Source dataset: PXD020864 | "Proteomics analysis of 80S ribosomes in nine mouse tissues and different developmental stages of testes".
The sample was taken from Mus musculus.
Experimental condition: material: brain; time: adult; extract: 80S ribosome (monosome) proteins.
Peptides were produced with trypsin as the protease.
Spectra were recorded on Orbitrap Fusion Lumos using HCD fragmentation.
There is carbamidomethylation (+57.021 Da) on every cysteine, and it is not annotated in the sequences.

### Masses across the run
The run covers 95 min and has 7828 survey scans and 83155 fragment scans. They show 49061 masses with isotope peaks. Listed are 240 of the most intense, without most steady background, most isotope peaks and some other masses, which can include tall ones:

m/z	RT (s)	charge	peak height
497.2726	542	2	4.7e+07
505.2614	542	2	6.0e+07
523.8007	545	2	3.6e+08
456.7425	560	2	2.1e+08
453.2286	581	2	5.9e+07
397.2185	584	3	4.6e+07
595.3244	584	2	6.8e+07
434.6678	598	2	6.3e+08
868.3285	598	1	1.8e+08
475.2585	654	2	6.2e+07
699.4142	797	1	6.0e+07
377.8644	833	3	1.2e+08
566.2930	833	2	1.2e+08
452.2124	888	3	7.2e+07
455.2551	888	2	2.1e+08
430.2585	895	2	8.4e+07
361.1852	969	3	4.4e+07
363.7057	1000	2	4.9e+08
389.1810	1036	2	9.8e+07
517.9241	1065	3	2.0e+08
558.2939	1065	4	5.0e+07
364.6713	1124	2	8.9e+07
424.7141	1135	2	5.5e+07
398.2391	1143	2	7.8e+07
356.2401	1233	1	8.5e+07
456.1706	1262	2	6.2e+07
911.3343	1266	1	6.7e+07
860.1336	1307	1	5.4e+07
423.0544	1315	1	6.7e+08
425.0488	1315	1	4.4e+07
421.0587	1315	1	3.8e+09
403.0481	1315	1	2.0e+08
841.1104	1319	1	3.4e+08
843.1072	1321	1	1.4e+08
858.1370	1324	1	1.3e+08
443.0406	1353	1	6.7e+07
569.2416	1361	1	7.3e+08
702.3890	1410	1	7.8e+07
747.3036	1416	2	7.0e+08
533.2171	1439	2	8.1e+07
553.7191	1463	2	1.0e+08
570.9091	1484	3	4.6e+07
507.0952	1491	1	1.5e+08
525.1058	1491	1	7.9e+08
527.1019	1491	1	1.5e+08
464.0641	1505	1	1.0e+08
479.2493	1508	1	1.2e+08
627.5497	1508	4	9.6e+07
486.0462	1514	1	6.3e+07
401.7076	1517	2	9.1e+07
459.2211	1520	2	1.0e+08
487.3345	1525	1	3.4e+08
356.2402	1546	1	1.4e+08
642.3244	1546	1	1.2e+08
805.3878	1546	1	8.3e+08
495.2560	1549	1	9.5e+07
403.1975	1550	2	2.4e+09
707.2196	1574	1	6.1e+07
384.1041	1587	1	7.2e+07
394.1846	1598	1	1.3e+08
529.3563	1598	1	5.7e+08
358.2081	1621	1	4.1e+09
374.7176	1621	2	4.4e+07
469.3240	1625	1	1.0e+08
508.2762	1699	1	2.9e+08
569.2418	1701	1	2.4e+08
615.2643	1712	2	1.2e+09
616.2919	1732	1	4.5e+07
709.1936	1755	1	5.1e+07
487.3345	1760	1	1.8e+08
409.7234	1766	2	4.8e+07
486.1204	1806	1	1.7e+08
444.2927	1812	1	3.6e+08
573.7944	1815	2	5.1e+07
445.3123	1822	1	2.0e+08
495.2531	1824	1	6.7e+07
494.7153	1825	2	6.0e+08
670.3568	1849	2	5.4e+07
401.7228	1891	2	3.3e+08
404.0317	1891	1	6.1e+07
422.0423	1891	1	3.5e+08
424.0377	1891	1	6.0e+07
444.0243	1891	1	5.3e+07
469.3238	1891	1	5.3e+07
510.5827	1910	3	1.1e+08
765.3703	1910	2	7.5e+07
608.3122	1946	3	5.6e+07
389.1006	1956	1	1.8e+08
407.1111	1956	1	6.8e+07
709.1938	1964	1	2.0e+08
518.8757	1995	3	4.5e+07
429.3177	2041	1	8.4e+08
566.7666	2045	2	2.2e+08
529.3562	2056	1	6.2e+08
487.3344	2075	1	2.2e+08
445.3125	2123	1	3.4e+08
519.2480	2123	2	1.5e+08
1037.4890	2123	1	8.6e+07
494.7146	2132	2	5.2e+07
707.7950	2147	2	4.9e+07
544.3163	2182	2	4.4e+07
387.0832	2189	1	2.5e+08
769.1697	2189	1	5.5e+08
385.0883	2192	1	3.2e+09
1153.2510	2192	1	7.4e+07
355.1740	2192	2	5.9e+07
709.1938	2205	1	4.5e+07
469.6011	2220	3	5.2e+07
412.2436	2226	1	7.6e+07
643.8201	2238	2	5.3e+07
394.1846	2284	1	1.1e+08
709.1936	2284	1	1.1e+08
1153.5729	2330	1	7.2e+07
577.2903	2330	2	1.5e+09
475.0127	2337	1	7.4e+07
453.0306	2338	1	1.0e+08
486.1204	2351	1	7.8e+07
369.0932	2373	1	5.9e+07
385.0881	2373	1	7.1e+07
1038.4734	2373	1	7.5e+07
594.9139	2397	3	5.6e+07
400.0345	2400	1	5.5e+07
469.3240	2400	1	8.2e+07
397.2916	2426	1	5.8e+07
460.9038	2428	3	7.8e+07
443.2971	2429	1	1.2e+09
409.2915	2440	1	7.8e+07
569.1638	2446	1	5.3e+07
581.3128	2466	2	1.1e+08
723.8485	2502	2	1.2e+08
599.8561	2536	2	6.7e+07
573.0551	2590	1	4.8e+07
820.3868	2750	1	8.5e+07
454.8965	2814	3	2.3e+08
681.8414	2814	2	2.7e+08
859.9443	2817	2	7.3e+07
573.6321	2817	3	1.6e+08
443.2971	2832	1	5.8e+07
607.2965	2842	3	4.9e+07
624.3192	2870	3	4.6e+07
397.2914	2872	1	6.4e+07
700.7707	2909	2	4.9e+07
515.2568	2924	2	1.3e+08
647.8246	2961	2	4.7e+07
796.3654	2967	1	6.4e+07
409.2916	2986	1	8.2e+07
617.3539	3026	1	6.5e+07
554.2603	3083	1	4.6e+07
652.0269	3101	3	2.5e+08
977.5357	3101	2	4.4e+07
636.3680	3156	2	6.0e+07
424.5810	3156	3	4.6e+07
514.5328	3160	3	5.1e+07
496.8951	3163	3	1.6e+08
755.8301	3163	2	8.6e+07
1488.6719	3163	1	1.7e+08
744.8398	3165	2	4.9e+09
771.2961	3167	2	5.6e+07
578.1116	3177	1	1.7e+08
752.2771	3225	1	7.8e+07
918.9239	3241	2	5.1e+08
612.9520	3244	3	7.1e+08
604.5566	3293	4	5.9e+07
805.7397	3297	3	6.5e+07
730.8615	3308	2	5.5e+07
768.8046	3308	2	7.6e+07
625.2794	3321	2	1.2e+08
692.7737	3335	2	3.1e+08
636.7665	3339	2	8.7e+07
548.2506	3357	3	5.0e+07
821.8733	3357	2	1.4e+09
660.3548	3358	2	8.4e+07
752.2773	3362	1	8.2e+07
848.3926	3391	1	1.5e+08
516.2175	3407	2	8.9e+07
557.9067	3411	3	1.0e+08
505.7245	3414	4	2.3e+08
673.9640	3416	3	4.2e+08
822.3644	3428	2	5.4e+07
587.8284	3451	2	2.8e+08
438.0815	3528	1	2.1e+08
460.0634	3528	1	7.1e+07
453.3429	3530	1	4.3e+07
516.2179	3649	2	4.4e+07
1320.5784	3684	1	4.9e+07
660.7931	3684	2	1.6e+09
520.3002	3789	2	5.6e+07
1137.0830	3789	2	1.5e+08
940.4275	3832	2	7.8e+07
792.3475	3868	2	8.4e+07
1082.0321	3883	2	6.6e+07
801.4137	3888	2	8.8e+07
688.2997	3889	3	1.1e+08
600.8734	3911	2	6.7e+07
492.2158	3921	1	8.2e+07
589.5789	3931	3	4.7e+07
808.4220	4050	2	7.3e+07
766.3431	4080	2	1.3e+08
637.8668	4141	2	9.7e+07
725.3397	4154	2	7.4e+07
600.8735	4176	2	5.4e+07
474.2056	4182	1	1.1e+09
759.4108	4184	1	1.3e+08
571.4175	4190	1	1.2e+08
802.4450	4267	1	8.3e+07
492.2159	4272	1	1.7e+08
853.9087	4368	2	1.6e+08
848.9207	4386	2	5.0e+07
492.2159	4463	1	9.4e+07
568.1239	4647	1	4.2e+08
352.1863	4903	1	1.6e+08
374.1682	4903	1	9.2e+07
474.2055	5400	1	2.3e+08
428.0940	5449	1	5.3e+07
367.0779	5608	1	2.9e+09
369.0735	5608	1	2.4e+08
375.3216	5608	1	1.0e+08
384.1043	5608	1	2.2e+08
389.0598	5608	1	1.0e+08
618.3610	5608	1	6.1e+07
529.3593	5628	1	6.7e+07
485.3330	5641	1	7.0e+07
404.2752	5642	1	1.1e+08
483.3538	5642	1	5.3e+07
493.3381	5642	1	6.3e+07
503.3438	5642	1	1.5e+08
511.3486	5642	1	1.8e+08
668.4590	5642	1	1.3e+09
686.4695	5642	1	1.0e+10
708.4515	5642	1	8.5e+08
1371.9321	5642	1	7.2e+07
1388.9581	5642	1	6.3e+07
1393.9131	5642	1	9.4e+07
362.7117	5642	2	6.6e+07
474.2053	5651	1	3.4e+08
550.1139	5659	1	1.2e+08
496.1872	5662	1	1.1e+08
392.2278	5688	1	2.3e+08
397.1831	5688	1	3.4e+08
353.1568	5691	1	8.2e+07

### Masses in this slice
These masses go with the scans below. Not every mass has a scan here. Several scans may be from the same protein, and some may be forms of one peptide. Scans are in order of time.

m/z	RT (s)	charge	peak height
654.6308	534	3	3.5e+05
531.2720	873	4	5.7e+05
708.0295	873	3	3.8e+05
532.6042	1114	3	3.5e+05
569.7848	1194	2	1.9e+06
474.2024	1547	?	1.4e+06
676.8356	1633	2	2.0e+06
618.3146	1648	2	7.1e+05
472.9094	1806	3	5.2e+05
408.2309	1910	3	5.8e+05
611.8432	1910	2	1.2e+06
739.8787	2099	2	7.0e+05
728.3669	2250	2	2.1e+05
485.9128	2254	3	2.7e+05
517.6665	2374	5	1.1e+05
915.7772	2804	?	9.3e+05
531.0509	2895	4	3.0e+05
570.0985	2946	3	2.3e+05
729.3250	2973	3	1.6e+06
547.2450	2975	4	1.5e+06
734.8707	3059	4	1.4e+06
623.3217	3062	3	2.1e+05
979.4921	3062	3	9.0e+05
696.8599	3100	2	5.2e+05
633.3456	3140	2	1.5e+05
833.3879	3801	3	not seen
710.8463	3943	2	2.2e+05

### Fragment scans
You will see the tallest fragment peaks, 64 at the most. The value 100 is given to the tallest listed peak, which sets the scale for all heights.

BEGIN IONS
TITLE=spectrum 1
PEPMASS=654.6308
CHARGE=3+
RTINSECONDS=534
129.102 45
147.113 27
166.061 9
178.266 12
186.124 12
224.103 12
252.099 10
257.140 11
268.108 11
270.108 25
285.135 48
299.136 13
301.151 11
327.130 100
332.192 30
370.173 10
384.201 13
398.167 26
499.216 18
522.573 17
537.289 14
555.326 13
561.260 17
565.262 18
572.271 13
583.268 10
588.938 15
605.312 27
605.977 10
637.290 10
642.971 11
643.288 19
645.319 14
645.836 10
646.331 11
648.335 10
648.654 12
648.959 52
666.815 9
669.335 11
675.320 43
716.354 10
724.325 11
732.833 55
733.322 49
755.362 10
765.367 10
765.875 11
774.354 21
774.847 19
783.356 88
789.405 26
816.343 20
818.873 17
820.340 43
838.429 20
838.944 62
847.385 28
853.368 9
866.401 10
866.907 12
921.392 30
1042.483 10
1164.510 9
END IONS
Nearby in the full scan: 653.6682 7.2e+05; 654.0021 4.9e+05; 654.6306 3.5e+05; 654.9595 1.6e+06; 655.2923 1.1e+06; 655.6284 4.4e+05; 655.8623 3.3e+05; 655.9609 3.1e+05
Plausible peptides:
- [Gln->pyro-Glu]-QSAGATNGKDKTSGDNDGQK (high, 99%)
From: Calmodulin regulator protein PCP4 (Pcp4, P63054)
Explained peaks: 327.13 [b4], 648.96 [prec-17(3+)], 733.32 [y7], 129.10 [y1-18], 820.34 [y8], 675.32 [y13(2+)], 921.39 [y9], 332.19 [y3], 147.11 [y1], 398.17 [b5], 270.11 [b3], 774.35 [y15-17(2+)], 499.22 [b6], 561.26 [y5], 299.14 [a4], 301.15 [internal-GKD], 252.10 [b3-18], 370.17 [a5], 1164.51 [y11], 666.82 [y13-17(2+)]

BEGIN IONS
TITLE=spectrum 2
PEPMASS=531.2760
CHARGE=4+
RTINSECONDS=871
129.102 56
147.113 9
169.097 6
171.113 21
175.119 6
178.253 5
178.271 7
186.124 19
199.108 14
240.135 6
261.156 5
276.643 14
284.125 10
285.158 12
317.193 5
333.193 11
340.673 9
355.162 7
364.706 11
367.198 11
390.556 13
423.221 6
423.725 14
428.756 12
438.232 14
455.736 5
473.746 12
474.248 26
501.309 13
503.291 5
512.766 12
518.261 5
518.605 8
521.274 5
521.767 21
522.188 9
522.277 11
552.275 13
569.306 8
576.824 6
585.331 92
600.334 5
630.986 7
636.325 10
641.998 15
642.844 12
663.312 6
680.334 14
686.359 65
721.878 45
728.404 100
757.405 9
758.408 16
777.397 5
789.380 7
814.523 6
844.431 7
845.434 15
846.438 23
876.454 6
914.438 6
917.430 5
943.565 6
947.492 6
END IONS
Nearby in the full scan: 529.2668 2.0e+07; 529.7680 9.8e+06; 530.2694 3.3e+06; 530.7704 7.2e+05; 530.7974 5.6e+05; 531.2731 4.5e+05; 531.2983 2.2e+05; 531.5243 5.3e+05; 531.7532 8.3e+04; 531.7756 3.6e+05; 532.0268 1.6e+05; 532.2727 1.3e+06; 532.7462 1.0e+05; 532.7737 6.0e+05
Plausible peptides:
- TPPAANQASDPEEKGKPGSIK (high, 98%)
From: Purkinje cell protein 4-like protein 1 (Pcp4l1, Q6W8Q3)
Explained peaks: 585.33 [y11(2+)], 686.36 [y13(2+)], 129.10 [y1-18], 721.88 [y14(2+)], 171.11 [a2], 186.12 [internal-KG], 642.00 [y19(3+)], 199.11 [b2], 680.33 [b7], 438.23 [b5], 552.28 [b6], 390.56 [y11(3+)], 501.31 [y5], 642.84 [y12(2+)], 367.20 [b4], 147.11 [y1], 943.57 [y9], 663.31 [b7-17], 814.52 [y8], 169.10 [internal-PA], 240.14 [internal-PAA], 777.40 [y15-17(2+)]

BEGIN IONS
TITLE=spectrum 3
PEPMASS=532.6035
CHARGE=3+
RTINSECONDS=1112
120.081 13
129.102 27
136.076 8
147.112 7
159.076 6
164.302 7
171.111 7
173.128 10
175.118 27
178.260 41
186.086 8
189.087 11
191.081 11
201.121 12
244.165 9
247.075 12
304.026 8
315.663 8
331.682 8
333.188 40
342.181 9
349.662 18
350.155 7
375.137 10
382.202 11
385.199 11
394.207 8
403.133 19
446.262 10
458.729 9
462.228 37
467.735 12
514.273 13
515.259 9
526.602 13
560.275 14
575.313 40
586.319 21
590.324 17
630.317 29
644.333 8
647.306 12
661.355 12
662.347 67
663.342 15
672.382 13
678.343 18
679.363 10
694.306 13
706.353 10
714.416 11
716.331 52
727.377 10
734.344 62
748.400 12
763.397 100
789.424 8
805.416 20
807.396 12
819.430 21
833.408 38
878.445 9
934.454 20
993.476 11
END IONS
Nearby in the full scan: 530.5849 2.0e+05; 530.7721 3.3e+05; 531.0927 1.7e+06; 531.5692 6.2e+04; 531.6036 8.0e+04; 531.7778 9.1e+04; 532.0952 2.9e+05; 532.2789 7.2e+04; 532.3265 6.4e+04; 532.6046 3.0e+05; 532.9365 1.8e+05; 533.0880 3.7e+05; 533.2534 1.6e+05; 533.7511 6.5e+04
Plausible peptides:
- SRTASGSSVTSLEGTR (high, 99%)
From: Protein NDRG1 (Ndrg1, Q62433)
Explained peaks: 763.40 [y7], 662.35 [y6], 734.34 [b8], 716.33 [b8-18], 333.19 [y3], 575.31 [y5], 833.41 [b9], 462.23 [y4], 175.12 [y1], 934.45 [b10], 805.42 [a9], 560.28 [b6], 526.60 [prec-18(3+)], 201.12 [internal-VT], 647.31 [b7], 467.74 [b10(2+)], 189.09 [internal-TS], 382.20 [y7(2+)], 173.13 [internal-VT-28], 458.73 [b10-18(2+)], 331.68 [y6(2+)], 644.33 [y6-18], 159.08 [internal-AS]

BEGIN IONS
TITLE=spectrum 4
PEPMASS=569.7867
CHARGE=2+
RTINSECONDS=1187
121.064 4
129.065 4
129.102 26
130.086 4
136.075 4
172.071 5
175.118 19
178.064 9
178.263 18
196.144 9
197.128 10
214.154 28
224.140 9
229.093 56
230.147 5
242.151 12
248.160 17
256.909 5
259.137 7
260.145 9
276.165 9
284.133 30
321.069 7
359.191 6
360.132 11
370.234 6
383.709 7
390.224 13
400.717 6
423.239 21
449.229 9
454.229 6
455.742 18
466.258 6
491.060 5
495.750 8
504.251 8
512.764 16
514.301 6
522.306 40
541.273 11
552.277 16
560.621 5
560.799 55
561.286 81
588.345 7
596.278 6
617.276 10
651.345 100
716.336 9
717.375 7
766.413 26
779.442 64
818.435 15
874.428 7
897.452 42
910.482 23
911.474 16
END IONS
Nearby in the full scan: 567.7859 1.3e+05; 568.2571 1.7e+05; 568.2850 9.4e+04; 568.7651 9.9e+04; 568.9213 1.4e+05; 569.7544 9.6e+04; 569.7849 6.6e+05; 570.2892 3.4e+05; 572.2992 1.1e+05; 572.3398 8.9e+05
Plausible peptides:
- GGNMKEVFTR (high, 99%)
From: Creatine kinase B-type (Ckb, Q04447)
Explained peaks: 651.35 [y5], 779.44 [y6], 229.09 [b3], 522.31 [y4], 910.48 [y7], 423.24 [y3], 175.12 [y1], 455.74 [y7(2+)], 512.76 [y8(2+)], 390.22 [y6(2+)], 541.27 [y9(2+)], 360.13 [b4], 617.28 [b6], 276.17 [y2], 716.34 [b7], 504.25 [y8-17(2+)], 259.14 [y2-17], 172.07 [internal-GN]

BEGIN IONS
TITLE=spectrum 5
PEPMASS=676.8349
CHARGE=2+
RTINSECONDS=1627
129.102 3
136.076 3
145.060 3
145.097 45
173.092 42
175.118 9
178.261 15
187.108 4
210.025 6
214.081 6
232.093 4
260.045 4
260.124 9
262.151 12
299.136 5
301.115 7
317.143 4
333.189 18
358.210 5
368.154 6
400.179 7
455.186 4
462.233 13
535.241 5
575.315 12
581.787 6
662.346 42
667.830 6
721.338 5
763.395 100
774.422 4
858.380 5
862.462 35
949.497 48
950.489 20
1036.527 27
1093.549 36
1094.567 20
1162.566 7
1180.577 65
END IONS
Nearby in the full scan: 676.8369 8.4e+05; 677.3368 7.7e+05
Against scan 3, the neutral mass is about 243.13 Da lighter. Recurring here: that scan's y1, y3, y4, y5, y6 and y7. Shifted by that mass: that scan's b6 to 317.14 (b4 here).
Plausible peptides:
- TASGSSVTSLEGTR (high, 99%)
From: Protein NDRG1 (Ndrg1, Q62433)
Explained peaks: 763.40 [y7], 1180.58 [y12], 949.50 [y9], 145.10 [a2], 173.09 [b2], 662.35 [y6], 1093.55 [y11], 862.46 [y8], 1036.53 [y10], 333.19 [y3], 462.23 [y4], 575.32 [y5], 175.12 [y1], 260.12 [b3], 1162.57 [y12-18], 667.83 [prec-18(2+)], 214.08 [internal-SGS-18], 581.79 [y12-18(2+)], 299.14 [b4-18], 317.14 [b4], 187.11 [internal-SV], 232.09 [internal-SGS], 145.06 [internal-SG]

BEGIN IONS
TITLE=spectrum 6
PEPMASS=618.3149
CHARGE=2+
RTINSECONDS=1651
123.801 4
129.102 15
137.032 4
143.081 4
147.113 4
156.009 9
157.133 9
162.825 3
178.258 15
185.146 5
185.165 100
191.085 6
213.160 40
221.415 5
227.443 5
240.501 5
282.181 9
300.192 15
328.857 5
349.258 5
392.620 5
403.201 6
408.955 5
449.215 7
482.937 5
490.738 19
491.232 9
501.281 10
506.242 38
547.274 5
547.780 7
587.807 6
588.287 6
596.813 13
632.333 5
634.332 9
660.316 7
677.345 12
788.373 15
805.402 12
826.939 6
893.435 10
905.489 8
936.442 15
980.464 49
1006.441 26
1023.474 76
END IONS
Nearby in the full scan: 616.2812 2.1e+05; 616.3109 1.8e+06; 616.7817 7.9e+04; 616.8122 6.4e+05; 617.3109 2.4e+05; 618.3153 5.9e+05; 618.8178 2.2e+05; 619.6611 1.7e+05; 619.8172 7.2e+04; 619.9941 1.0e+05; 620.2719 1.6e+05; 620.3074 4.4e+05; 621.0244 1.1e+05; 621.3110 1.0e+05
Plausible peptides:
- VISMQK[Carbamyl]GGNMK (fairly high, 90%)
From: Creatine kinase B-type (Ckb, Q04447)
Explained peaks: 185.17 [a2], 1023.47 [y9], 213.16 [b2], 506.24 [y5], 1006.44 [y9-17], 300.19 [b3], 788.37 [y7-17], 129.10 [y1-18], 936.44 [y8], 677.35 [y6], 805.40 [y7], 282.18 [b3-18], 449.22 [y4], 660.32 [y6-17], 403.20 [y7(2+)], 147.11 [y1]

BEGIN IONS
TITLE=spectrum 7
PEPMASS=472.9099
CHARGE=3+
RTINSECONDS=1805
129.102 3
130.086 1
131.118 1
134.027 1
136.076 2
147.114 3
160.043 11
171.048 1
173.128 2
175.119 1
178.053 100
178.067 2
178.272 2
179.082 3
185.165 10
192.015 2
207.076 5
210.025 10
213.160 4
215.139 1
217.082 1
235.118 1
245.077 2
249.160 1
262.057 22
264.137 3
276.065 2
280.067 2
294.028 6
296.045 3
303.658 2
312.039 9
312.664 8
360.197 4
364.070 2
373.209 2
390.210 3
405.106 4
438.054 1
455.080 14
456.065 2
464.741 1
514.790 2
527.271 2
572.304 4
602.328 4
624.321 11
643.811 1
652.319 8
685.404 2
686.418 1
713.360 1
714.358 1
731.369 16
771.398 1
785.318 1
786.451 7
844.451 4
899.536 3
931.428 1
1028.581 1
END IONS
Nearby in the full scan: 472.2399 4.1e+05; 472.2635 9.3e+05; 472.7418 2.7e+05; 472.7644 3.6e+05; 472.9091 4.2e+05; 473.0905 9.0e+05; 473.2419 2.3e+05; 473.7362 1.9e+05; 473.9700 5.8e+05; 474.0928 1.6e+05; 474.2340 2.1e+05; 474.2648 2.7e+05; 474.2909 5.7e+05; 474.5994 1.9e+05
Plausible peptides:
- ICDEITGRVPEK (fairly high, 90%)
From: Glycerol-3-phosphate dehydrogenase 1-like protein (Gpd1l, Q3ULJ0)
Explained peaks: 652.32 [y11(2+)], 786.45 [y7], 572.30 [y10(2+)], 899.54 [y8], 129.10 [y1-18], 147.11 [y1], 685.40 [y6], 373.21 [y3], 514.79 [y9(2+)], 130.09 [y1-17], 643.81 [y11-17(2+)], 1028.58 [y9]

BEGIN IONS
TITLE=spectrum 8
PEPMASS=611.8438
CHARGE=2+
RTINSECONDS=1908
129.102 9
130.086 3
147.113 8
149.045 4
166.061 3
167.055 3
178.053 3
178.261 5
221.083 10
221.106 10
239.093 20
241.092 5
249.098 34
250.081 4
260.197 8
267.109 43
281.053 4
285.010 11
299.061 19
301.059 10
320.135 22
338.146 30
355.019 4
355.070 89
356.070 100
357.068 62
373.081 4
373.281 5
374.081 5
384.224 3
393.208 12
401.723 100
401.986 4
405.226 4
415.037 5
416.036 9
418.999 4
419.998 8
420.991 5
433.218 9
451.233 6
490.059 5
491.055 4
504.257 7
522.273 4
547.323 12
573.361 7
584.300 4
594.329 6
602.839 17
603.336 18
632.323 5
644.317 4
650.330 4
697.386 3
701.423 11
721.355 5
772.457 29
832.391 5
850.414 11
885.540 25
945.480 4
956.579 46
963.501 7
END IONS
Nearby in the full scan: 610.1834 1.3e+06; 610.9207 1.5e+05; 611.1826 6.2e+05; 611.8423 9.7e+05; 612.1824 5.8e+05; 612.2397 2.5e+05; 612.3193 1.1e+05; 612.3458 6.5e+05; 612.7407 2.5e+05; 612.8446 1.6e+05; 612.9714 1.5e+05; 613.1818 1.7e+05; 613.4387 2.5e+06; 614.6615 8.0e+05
Plausible peptides:
- EHALAQAELLK (high, 99%)
From: Secretory carrier-associated membrane protein 1 (Scamp1, Q8K021)
Explained peaks: 956.58 [y9], 267.11 [b2], 249.10 [b2-18], 338.15 [b3], 772.46 [y7], 885.54 [y8], 320.14 [b3-18], 603.34 [prec-17(2+)], 602.84 [prec-18(2+)], 547.32 [y10(2+)], 701.42 [y6], 850.41 [b8], 129.10 [y1-18], 433.22 [b4-18], 147.11 [y1], 260.20 [y2], 963.50 [b9], 573.36 [y5], 504.26 [b5-18], 451.23 [b4], 373.28 [y3], 721.36 [b7], 832.39 [b8-18], 632.32 [b6-18], 945.48 [b9-18], 522.27 [b5], 650.33 [b6], 130.09 [y1-17], 384.22 [internal-ALAQ]

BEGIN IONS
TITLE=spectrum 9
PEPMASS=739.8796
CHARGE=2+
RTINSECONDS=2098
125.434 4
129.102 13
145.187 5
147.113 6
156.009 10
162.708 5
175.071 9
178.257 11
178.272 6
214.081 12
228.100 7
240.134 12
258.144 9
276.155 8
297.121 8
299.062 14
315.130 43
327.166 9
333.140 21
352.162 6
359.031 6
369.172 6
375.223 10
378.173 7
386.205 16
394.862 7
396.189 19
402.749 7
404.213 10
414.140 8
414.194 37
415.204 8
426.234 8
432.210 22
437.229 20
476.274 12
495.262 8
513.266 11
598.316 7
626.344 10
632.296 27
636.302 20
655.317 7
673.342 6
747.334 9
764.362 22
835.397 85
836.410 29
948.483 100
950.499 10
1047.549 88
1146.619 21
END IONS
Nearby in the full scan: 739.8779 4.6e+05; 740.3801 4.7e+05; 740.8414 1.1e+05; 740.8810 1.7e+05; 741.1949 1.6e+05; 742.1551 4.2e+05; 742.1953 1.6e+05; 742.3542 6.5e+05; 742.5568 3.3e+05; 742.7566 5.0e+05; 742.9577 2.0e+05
Plausible peptides:
- SSGTVVLAQCTVEK (high, 99%)
From: Copine-6 (Cpne6, Q9Z140)
Explained peaks: 948.48 [y8], 1047.55 [y9], 835.40 [y7], 315.13 [b4-18], 414.19 [b5-18], 764.36 [y6], 432.21 [b5], 333.14 [b4], 1146.62 [y10], 636.30 [y5], 129.10 [y1-18], 476.27 [y4], 214.08 [b3-18], 513.27 [b6-18], 375.22 [y3], 404.21 [a5], 258.14 [y2-18], 175.07 [b2], 747.33 [y6-17], 276.16 [y2], 147.11 [y1]

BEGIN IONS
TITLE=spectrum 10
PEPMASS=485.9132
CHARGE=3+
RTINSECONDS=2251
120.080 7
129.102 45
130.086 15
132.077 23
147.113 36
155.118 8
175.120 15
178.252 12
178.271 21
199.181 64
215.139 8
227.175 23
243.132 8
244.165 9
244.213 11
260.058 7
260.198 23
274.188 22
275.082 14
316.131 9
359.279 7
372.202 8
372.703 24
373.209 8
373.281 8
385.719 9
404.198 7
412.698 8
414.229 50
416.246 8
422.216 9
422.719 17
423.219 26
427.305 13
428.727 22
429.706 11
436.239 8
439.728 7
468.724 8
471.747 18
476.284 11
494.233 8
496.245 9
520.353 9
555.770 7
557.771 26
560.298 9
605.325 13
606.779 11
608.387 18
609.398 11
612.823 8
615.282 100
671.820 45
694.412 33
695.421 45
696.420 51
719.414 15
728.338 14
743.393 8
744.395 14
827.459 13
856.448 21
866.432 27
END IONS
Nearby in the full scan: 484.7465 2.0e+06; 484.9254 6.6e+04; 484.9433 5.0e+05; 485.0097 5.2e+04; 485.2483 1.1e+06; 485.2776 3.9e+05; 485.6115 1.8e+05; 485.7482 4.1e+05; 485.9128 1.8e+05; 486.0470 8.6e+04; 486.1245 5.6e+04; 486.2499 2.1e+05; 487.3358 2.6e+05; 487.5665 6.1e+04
Plausible peptides:
- LLDGDDGPLRCPK (high, 99%)
From: Copine-6 (Cpne6, Q9Z140)
Explained peaks: 615.28 [y11(2+)], 199.18 [a2], 414.23 [y7(2+)], 129.10 [y1-18], 671.82 [y12(2+)], 147.11 [y1], 557.77 [y10(2+)], 227.18 [b2], 471.75 [y8(2+)], 130.09 [y1-17], 827.46 [y7], 606.78 [b11(2+)], 385.72 [y6(2+)], 560.30 [y4], 496.25 [b5-18], 244.17 [y2], 404.20 [y3]

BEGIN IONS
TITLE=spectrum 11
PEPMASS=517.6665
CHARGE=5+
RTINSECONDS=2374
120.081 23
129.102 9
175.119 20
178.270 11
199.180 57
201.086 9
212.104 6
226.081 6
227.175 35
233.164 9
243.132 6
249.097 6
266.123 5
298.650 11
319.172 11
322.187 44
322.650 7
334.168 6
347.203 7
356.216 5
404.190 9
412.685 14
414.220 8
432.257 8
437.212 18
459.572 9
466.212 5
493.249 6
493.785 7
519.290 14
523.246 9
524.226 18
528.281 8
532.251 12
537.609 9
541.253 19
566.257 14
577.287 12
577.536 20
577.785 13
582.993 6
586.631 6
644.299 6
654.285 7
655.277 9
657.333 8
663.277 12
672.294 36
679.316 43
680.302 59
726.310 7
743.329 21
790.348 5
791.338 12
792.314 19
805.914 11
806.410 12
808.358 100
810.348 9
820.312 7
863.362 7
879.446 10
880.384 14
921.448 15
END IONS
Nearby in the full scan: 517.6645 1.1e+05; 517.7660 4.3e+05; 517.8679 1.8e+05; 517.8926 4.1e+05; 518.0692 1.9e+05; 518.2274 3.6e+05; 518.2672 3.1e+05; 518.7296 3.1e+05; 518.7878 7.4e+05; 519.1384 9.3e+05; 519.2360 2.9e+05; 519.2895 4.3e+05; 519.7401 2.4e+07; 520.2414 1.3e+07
Plausible peptides:
- ARTDHGADIVSRPPHFPGGPSLGSR (fairly high, 90%)
From: Microtubule-associated protein (Map4, A0A0G2JG35)
Explained peaks: 120.08 [imm(F)], 175.12 [y1], 519.29 [y5], 412.69 [b8(2+)], 806.41 [b15(2+) iso1], 319.17 [y3], 805.91 [b15(2+)], 879.45 [b16(2+)], 459.57 [b13(3+)], 537.61 [b15(3+)], 414.22 [y9(2+)], 432.26 [y4], 586.63 [b16(3+)]
Likely also present: QHAFGMAENEDFR (3+, m/z 517.89): 266.12 [b2], 322.19 [y2], 437.21 [y3], 541.25 [b5], 566.26 [y4], 672.29 [b6], 680.30 [y5], 743.33 [b7], 880.38 [y7]

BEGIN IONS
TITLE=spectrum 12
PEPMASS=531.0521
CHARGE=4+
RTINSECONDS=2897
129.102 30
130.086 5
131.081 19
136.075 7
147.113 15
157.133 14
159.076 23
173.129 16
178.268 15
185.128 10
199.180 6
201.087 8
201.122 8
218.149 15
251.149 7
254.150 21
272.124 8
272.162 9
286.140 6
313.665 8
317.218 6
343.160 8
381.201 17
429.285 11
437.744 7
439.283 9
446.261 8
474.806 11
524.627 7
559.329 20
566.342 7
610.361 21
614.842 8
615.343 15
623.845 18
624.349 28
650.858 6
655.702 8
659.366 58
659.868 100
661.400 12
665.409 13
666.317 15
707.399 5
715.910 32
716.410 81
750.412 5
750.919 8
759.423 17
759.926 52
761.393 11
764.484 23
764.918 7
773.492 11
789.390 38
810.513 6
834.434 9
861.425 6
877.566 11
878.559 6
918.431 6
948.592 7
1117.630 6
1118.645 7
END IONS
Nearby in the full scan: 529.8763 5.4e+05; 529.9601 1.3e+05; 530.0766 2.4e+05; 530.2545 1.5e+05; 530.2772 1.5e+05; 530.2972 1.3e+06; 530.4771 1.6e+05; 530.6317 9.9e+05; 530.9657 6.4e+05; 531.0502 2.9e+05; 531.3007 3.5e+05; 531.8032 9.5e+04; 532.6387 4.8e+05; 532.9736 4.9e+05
Plausible peptides:
- GVDRTPYLGDVAIVVHPGKK (high, 99%)
From: Dihydropyrimidinase-related protein 5 (Dpysl5, Q9EQF6)
Explained peaks: 789.39 [b7], 129.10 [a2], 764.48 [y7], 610.36 [y12(2+)], 147.11 [y1], 665.41 [y6], 761.39 [a7], 429.29 [y4], 877.57 [y8], 474.81 [y9(2+)], 439.28 [y8(2+)], 343.16 [internal-GDVA], 655.70 [y18(3+)], 313.67 [b6(2+)], 272.12 [b3], 566.34 [y5], 948.59 [y9], 136.08 [imm(Y)], 286.14 [internal-LGD], 130.09 [y1-17]

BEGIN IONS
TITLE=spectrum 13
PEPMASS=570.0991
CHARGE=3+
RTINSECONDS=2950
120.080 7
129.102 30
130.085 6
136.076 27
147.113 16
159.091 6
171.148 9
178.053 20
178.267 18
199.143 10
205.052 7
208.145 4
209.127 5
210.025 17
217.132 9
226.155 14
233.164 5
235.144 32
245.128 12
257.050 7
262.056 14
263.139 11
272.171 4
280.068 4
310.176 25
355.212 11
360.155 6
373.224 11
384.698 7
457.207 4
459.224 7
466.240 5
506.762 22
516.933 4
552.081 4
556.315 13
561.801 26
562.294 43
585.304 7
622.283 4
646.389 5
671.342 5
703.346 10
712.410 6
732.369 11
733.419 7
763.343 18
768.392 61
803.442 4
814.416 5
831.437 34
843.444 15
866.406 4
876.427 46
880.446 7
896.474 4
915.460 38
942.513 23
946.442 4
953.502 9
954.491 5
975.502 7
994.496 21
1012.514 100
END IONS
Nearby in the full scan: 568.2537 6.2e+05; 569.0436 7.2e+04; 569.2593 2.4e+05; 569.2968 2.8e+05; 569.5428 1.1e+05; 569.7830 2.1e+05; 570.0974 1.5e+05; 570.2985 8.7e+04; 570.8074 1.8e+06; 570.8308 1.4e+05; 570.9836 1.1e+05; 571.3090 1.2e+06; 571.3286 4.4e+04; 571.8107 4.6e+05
Plausible peptides: none found
Several fragments fit a peptide of similar m/z: KPFPDFVYK (2+, m/z 570.81): 147.11 [y1], 226.16 [b2], 310.18 [y2], 373.22 [b3], 556.32 [y4], 585.30 [b5], 671.34 [y5], 732.37 [b6], 768.39 [y6], 831.44 [b7], 915.46 [y7], 1012.51 [y8]

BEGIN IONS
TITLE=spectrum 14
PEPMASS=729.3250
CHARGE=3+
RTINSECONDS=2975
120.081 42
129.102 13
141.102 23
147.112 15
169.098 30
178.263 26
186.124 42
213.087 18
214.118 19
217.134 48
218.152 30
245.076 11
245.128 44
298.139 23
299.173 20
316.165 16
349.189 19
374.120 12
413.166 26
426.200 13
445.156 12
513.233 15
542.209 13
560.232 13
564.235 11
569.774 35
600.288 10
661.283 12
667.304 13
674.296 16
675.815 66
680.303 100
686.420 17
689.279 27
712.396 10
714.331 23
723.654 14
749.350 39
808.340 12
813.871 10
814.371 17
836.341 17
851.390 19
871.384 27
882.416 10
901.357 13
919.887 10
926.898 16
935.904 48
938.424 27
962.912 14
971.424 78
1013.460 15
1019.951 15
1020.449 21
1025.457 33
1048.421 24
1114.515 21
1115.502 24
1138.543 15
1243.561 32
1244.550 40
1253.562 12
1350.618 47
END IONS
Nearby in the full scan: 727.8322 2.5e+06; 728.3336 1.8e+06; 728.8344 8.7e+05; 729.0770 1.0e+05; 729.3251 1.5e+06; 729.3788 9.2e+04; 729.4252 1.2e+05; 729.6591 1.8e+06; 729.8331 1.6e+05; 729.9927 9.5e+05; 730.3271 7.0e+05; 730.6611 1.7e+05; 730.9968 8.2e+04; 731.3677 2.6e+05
Plausible peptides:
- FPAEDEFPDLSSHNNHMAK (high, 99%)
From: Creatine kinase B-type (Ckb, Q04447)
Explained peaks: 680.30 [y18(3+)], 971.42 [y17(2+)], 675.82 [y12(2+)], 217.13 [a2], 935.90 [y16(2+)], 1350.62 [y12], 245.13 [b2], 120.08 [imm(F)], 749.35 [y13(2+)], 569.77 [y10(2+)], 1025.46 [y9], 169.10 [internal-PA], 218.15 [y2], 871.38 [y15(2+)], 938.42 [y8], 689.28 [b6], 413.17 [internal-PAED], 1048.42 [b9], 714.33 [y6], 298.14 [internal-PAE], 141.10 [internal-PA-28], 1020.45 [y18(2+) iso1], 851.39 [y7], 349.19 [y3], 213.09 [internal-PD], 836.34 [b7], 814.37 [y14(2+) iso1], 316.17 [b3], 926.90 [y16-18(2+)], 1019.95 [y18(2+)], 147.11 [y1], 1138.54 [y10], 513.23 [y9(2+)], 962.91 [y17-17(2+)], 723.65 [prec-17(3+)], 129.10 [y1-18], 667.30 [y12-17(2+)], 542.21 [internal-PAEDE], 426.20 [y7(2+)], 560.23 [b5], 374.12 [internal-EDE], 661.28 [a6], 1253.56 [y11], 445.16 [internal-AEDE], 245.08 [internal-ED], 600.29 [y5], 813.87 [y14(2+)]

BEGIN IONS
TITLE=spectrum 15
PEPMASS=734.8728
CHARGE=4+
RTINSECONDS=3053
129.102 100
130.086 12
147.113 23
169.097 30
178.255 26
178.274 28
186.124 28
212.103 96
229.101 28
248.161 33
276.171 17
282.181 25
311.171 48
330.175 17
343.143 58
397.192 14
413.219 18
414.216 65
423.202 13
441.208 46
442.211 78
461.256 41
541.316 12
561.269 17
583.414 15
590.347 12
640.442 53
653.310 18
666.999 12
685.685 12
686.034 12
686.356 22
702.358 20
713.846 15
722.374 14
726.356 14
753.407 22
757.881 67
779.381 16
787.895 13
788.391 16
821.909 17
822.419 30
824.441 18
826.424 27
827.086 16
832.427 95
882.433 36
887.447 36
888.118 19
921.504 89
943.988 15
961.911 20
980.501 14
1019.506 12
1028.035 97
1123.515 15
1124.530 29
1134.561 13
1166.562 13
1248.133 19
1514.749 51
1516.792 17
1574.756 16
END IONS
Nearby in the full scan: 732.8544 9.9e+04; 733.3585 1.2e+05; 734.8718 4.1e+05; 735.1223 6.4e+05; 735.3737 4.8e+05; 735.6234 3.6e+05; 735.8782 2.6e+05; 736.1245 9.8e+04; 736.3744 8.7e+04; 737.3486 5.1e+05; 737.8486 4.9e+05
Plausible peptides:
- MPNVPNTQPAIMKPTEEHPAYTQITK (high, 99%)
From: Secretory carrier-associated membrane protein 1 (Scamp1, Q8K021)
Explained peaks: 129.10 [y1-18], 1028.04 [y18(2+)], 212.10 [internal-PN], 832.43 [y22(3+)], 921.50 [y8], 442.21 [b4], 757.88 [y13(2+)], 414.22 [a4], 343.14 [b3], 1514.75 [y13], 311.17 [internal-PNV], 441.21 [internal-PNTQ], 461.26 [y8(2+)], 887.45 [y15(2+)], 248.16 [y2], 169.10 [internal-PA], 229.10 [b2], 282.18 [internal-PAI], 147.11 [y1], 753.41 [y6], 1248.13 [y22(2+)], 653.31 [b6], 413.22 [internal-PAIM], 561.27 [internal-PAYTQ], 943.99 [y16(2+)], 685.69 [y18(3+)], 130.09 [y1-17], 541.32 [internal-PAIMK], 590.35 [y5]

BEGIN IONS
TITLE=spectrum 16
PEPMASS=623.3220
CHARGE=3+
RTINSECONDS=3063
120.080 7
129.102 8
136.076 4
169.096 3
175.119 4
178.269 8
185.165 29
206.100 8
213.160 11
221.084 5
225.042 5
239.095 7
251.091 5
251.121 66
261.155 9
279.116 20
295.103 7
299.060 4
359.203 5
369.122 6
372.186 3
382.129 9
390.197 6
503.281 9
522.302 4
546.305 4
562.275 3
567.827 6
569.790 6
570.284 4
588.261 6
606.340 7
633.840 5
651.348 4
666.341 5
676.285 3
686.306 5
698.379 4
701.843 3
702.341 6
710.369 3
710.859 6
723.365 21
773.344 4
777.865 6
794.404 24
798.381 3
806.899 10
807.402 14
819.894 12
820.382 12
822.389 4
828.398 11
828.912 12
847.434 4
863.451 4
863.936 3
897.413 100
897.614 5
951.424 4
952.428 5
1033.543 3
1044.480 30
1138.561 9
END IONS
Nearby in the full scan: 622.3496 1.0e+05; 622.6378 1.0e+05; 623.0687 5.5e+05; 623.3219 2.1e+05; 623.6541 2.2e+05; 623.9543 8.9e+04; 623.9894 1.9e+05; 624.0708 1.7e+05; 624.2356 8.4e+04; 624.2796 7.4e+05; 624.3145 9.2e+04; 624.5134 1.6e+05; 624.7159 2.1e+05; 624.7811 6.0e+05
Plausible peptides:
- [Carbamyl]-VISMQKGGNMKEVFTR (very low, 30%)
- none of these (medium, 70%)
From: Creatine kinase B-type (Ckb, Q04447), if the peptide is right
Explained peaks: 723.37 [b13(2+)], 807.40 [y14(2+) iso1], 806.90 [y14(2+)], 1138.56 [y10], 120.08 [imm(F)], 569.79 [y10(2+)], 633.84 [y11(2+)], 863.45 [y15(2+)], 651.35 [y5], 522.30 [y4], 847.43 [b15(2+)], 175.12 [y1], 798.38 [y14-17(2+)]

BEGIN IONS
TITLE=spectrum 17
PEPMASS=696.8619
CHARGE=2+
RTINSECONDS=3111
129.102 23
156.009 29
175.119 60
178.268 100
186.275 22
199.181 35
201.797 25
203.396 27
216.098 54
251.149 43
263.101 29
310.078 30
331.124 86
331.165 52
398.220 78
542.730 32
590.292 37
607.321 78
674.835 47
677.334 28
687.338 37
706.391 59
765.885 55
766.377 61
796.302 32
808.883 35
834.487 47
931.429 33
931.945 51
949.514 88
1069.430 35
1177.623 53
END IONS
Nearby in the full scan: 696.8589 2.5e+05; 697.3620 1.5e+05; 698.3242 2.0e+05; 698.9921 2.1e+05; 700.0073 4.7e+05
Plausible peptides:
- SQDLDKVMSTLR (high, 99%)
From: NIF3-like protein 1 (Nif3l1, Q9EQ80)
Explained peaks: 949.51 [y8], 331.12 [b3], 607.32 [y5], 175.12 [y1], 706.39 [y6], 216.10 [b2], 1177.62 [y10], 834.49 [y7], 590.29 [y5-17]

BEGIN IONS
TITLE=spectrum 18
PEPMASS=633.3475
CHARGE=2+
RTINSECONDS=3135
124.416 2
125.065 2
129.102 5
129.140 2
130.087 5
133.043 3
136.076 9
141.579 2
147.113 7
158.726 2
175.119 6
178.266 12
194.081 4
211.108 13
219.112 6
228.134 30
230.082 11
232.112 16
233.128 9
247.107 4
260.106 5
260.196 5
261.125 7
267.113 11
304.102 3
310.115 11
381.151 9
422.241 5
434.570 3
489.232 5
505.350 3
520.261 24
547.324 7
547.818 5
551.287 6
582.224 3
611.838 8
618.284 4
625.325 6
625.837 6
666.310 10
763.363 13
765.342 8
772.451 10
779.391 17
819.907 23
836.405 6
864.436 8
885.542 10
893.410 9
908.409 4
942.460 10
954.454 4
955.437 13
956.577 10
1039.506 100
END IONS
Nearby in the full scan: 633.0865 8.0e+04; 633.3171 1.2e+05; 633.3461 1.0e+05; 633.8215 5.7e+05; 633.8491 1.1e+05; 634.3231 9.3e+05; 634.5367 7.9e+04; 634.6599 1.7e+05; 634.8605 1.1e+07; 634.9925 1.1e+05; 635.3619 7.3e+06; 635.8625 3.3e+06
Compared with scan 8, the neutral mass is about 43.01 Da heavier. Recurring here: scan 8's y1, y2, y7, y8, y9 and y10(2+). Shifted by that mass: scan 8's b2 to 310.12, b3 to 381.15, b8 to 893.41.
Plausible peptides:
- [Carbamyl]-EHALAQAELLK (fairly high, 85%)
- none of these (very low, 15%)
From: Secretory carrier-associated membrane protein 1 (Scamp1, Q8K021)
Explained peaks: 310.12 [b2], 956.58 [y9], 885.54 [y8], 772.45 [y7], 381.15 [b3], 893.41 [b8], 147.11 [y1], 547.32 [y10(2+)], 551.29 [b10-18(2+)], 129.10 [y1-18], 130.09 [y1-17], 260.20 [y2]

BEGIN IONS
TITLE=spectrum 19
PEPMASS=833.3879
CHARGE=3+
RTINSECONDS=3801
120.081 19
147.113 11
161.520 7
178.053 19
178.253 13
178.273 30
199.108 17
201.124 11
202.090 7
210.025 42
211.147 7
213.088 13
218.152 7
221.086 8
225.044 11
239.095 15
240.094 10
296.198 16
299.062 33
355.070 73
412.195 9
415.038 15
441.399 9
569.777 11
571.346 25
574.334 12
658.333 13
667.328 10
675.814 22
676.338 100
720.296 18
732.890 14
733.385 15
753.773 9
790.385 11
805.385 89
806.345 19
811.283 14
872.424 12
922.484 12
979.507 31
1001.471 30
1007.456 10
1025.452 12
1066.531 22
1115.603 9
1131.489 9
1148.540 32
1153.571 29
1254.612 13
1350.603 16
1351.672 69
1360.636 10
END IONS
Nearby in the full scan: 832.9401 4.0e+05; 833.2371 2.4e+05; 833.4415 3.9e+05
Plausible peptides: not identified

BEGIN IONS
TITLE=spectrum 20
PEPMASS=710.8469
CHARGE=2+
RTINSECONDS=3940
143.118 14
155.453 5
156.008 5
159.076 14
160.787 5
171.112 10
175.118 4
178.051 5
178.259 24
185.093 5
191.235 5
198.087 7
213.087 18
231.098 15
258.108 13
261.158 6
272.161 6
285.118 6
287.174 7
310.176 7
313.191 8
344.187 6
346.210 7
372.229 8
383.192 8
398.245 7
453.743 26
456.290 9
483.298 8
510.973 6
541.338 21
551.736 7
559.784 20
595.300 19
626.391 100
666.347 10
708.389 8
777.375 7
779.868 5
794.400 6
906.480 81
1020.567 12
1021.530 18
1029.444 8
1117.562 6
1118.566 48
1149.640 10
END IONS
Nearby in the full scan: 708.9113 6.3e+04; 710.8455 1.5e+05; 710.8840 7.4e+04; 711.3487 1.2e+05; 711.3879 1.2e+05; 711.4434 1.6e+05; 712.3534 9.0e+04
Plausible peptides:
- ASGSPDPTISWFR (high, 99%)
From: Neural cell adhesion molecule 2 (Ncam2, O35136)
Explained peaks: 906.48 [y7], 1118.57 [y9], 453.74 [y7(2+)], 559.78 [y9(2+)], 595.30 [y4], 1021.53 [y8], 159.08 [b2], 708.39 [y5], 198.09 [b3-18], 285.12 [b4-18], 175.12 [y1]
Likely also present: AVTEILQDIQYK (2+, m/z 710.89): 171.11 [b2], 272.16 [b3], 310.18 [y2], 666.35 [y5], 794.40 [y6], 1020.57 [y8]

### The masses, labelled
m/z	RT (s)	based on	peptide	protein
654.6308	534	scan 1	[Gln->pyro-Glu]-QSAGATNGKDKTSGDNDGQK	Pcp4
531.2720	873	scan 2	TPPAANQASDPEEKGKPGSIK	Pcp4l1
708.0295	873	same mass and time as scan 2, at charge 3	TPPAANQASDPEEKGKPGSIK	Pcp4l1
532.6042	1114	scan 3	SRTASGSSVTSLEGTR	Ndrg1
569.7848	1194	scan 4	GGNMKEVFTR	Ckb
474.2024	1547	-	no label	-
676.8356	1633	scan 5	TASGSSVTSLEGTR	Ndrg1
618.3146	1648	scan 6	VISMQK[Carbamyl]GGNMK	Ckb
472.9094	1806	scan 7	ICDEITGRVPEK	Gpd1l
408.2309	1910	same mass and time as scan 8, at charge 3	EHALAQAELLK	Scamp1
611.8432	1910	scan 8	EHALAQAELLK	Scamp1
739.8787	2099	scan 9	SSGTVVLAQCTVEK	Cpne6
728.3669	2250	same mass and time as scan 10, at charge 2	LLDGDDGPLRCPK	Cpne6
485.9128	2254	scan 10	LLDGDDGPLRCPK	Cpne6
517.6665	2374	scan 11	ARTDHGADIVSRPPHFPGGPSLGSR	Map4
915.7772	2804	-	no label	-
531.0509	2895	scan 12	GVDRTPYLGDVAIVVHPGKK	Dpysl5
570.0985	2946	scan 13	no label	-
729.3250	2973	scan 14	FPAEDEFPDLSSHNNHMAK	Ckb
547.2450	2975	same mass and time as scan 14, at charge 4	FPAEDEFPDLSSHNNHMAK	Ckb
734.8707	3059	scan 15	MPNVPNTQPAIMKPTEEHPAYTQITK	Scamp1
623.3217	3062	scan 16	[Carbamyl]-VISMQKGGNMKEVFTR (only a guess)	Ckb, if the peptide is right
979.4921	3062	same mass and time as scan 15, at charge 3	MPNVPNTQPAIMKPTEEHPAYTQITK	Scamp1
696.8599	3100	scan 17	SQDLDKVMSTLR	Nif3l1
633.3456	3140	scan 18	[Carbamyl]-EHALAQAELLK	Scamp1
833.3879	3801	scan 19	no label	-
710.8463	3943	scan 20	ASGSPDPTISWFR	Ncam2

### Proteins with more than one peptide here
- Scans 3 and 5: 2 peptides of Protein NDRG1 (Ndrg1, Q62433). These scans cover residues 326-341 of its 394 residues.
- Scans 4, 6 and 14: 3 peptides of Creatine kinase B-type (Ckb, Q04447). These scans cover residues 14-32 and 237-252 of its 381 residues. Scan 16 may belong here too.
- Scans 8, 15 and 18: 2 peptides of Secretory carrier-associated membrane protein 1 (Scamp1, Q8K021). These scans cover residues 53-89 of its 338 residues.
- Scans 9 and 10: 2 peptides of Copine-6 (Cpne6, Q9Z140). These scans cover residues 278-291 and 481-493 of its 557 residues.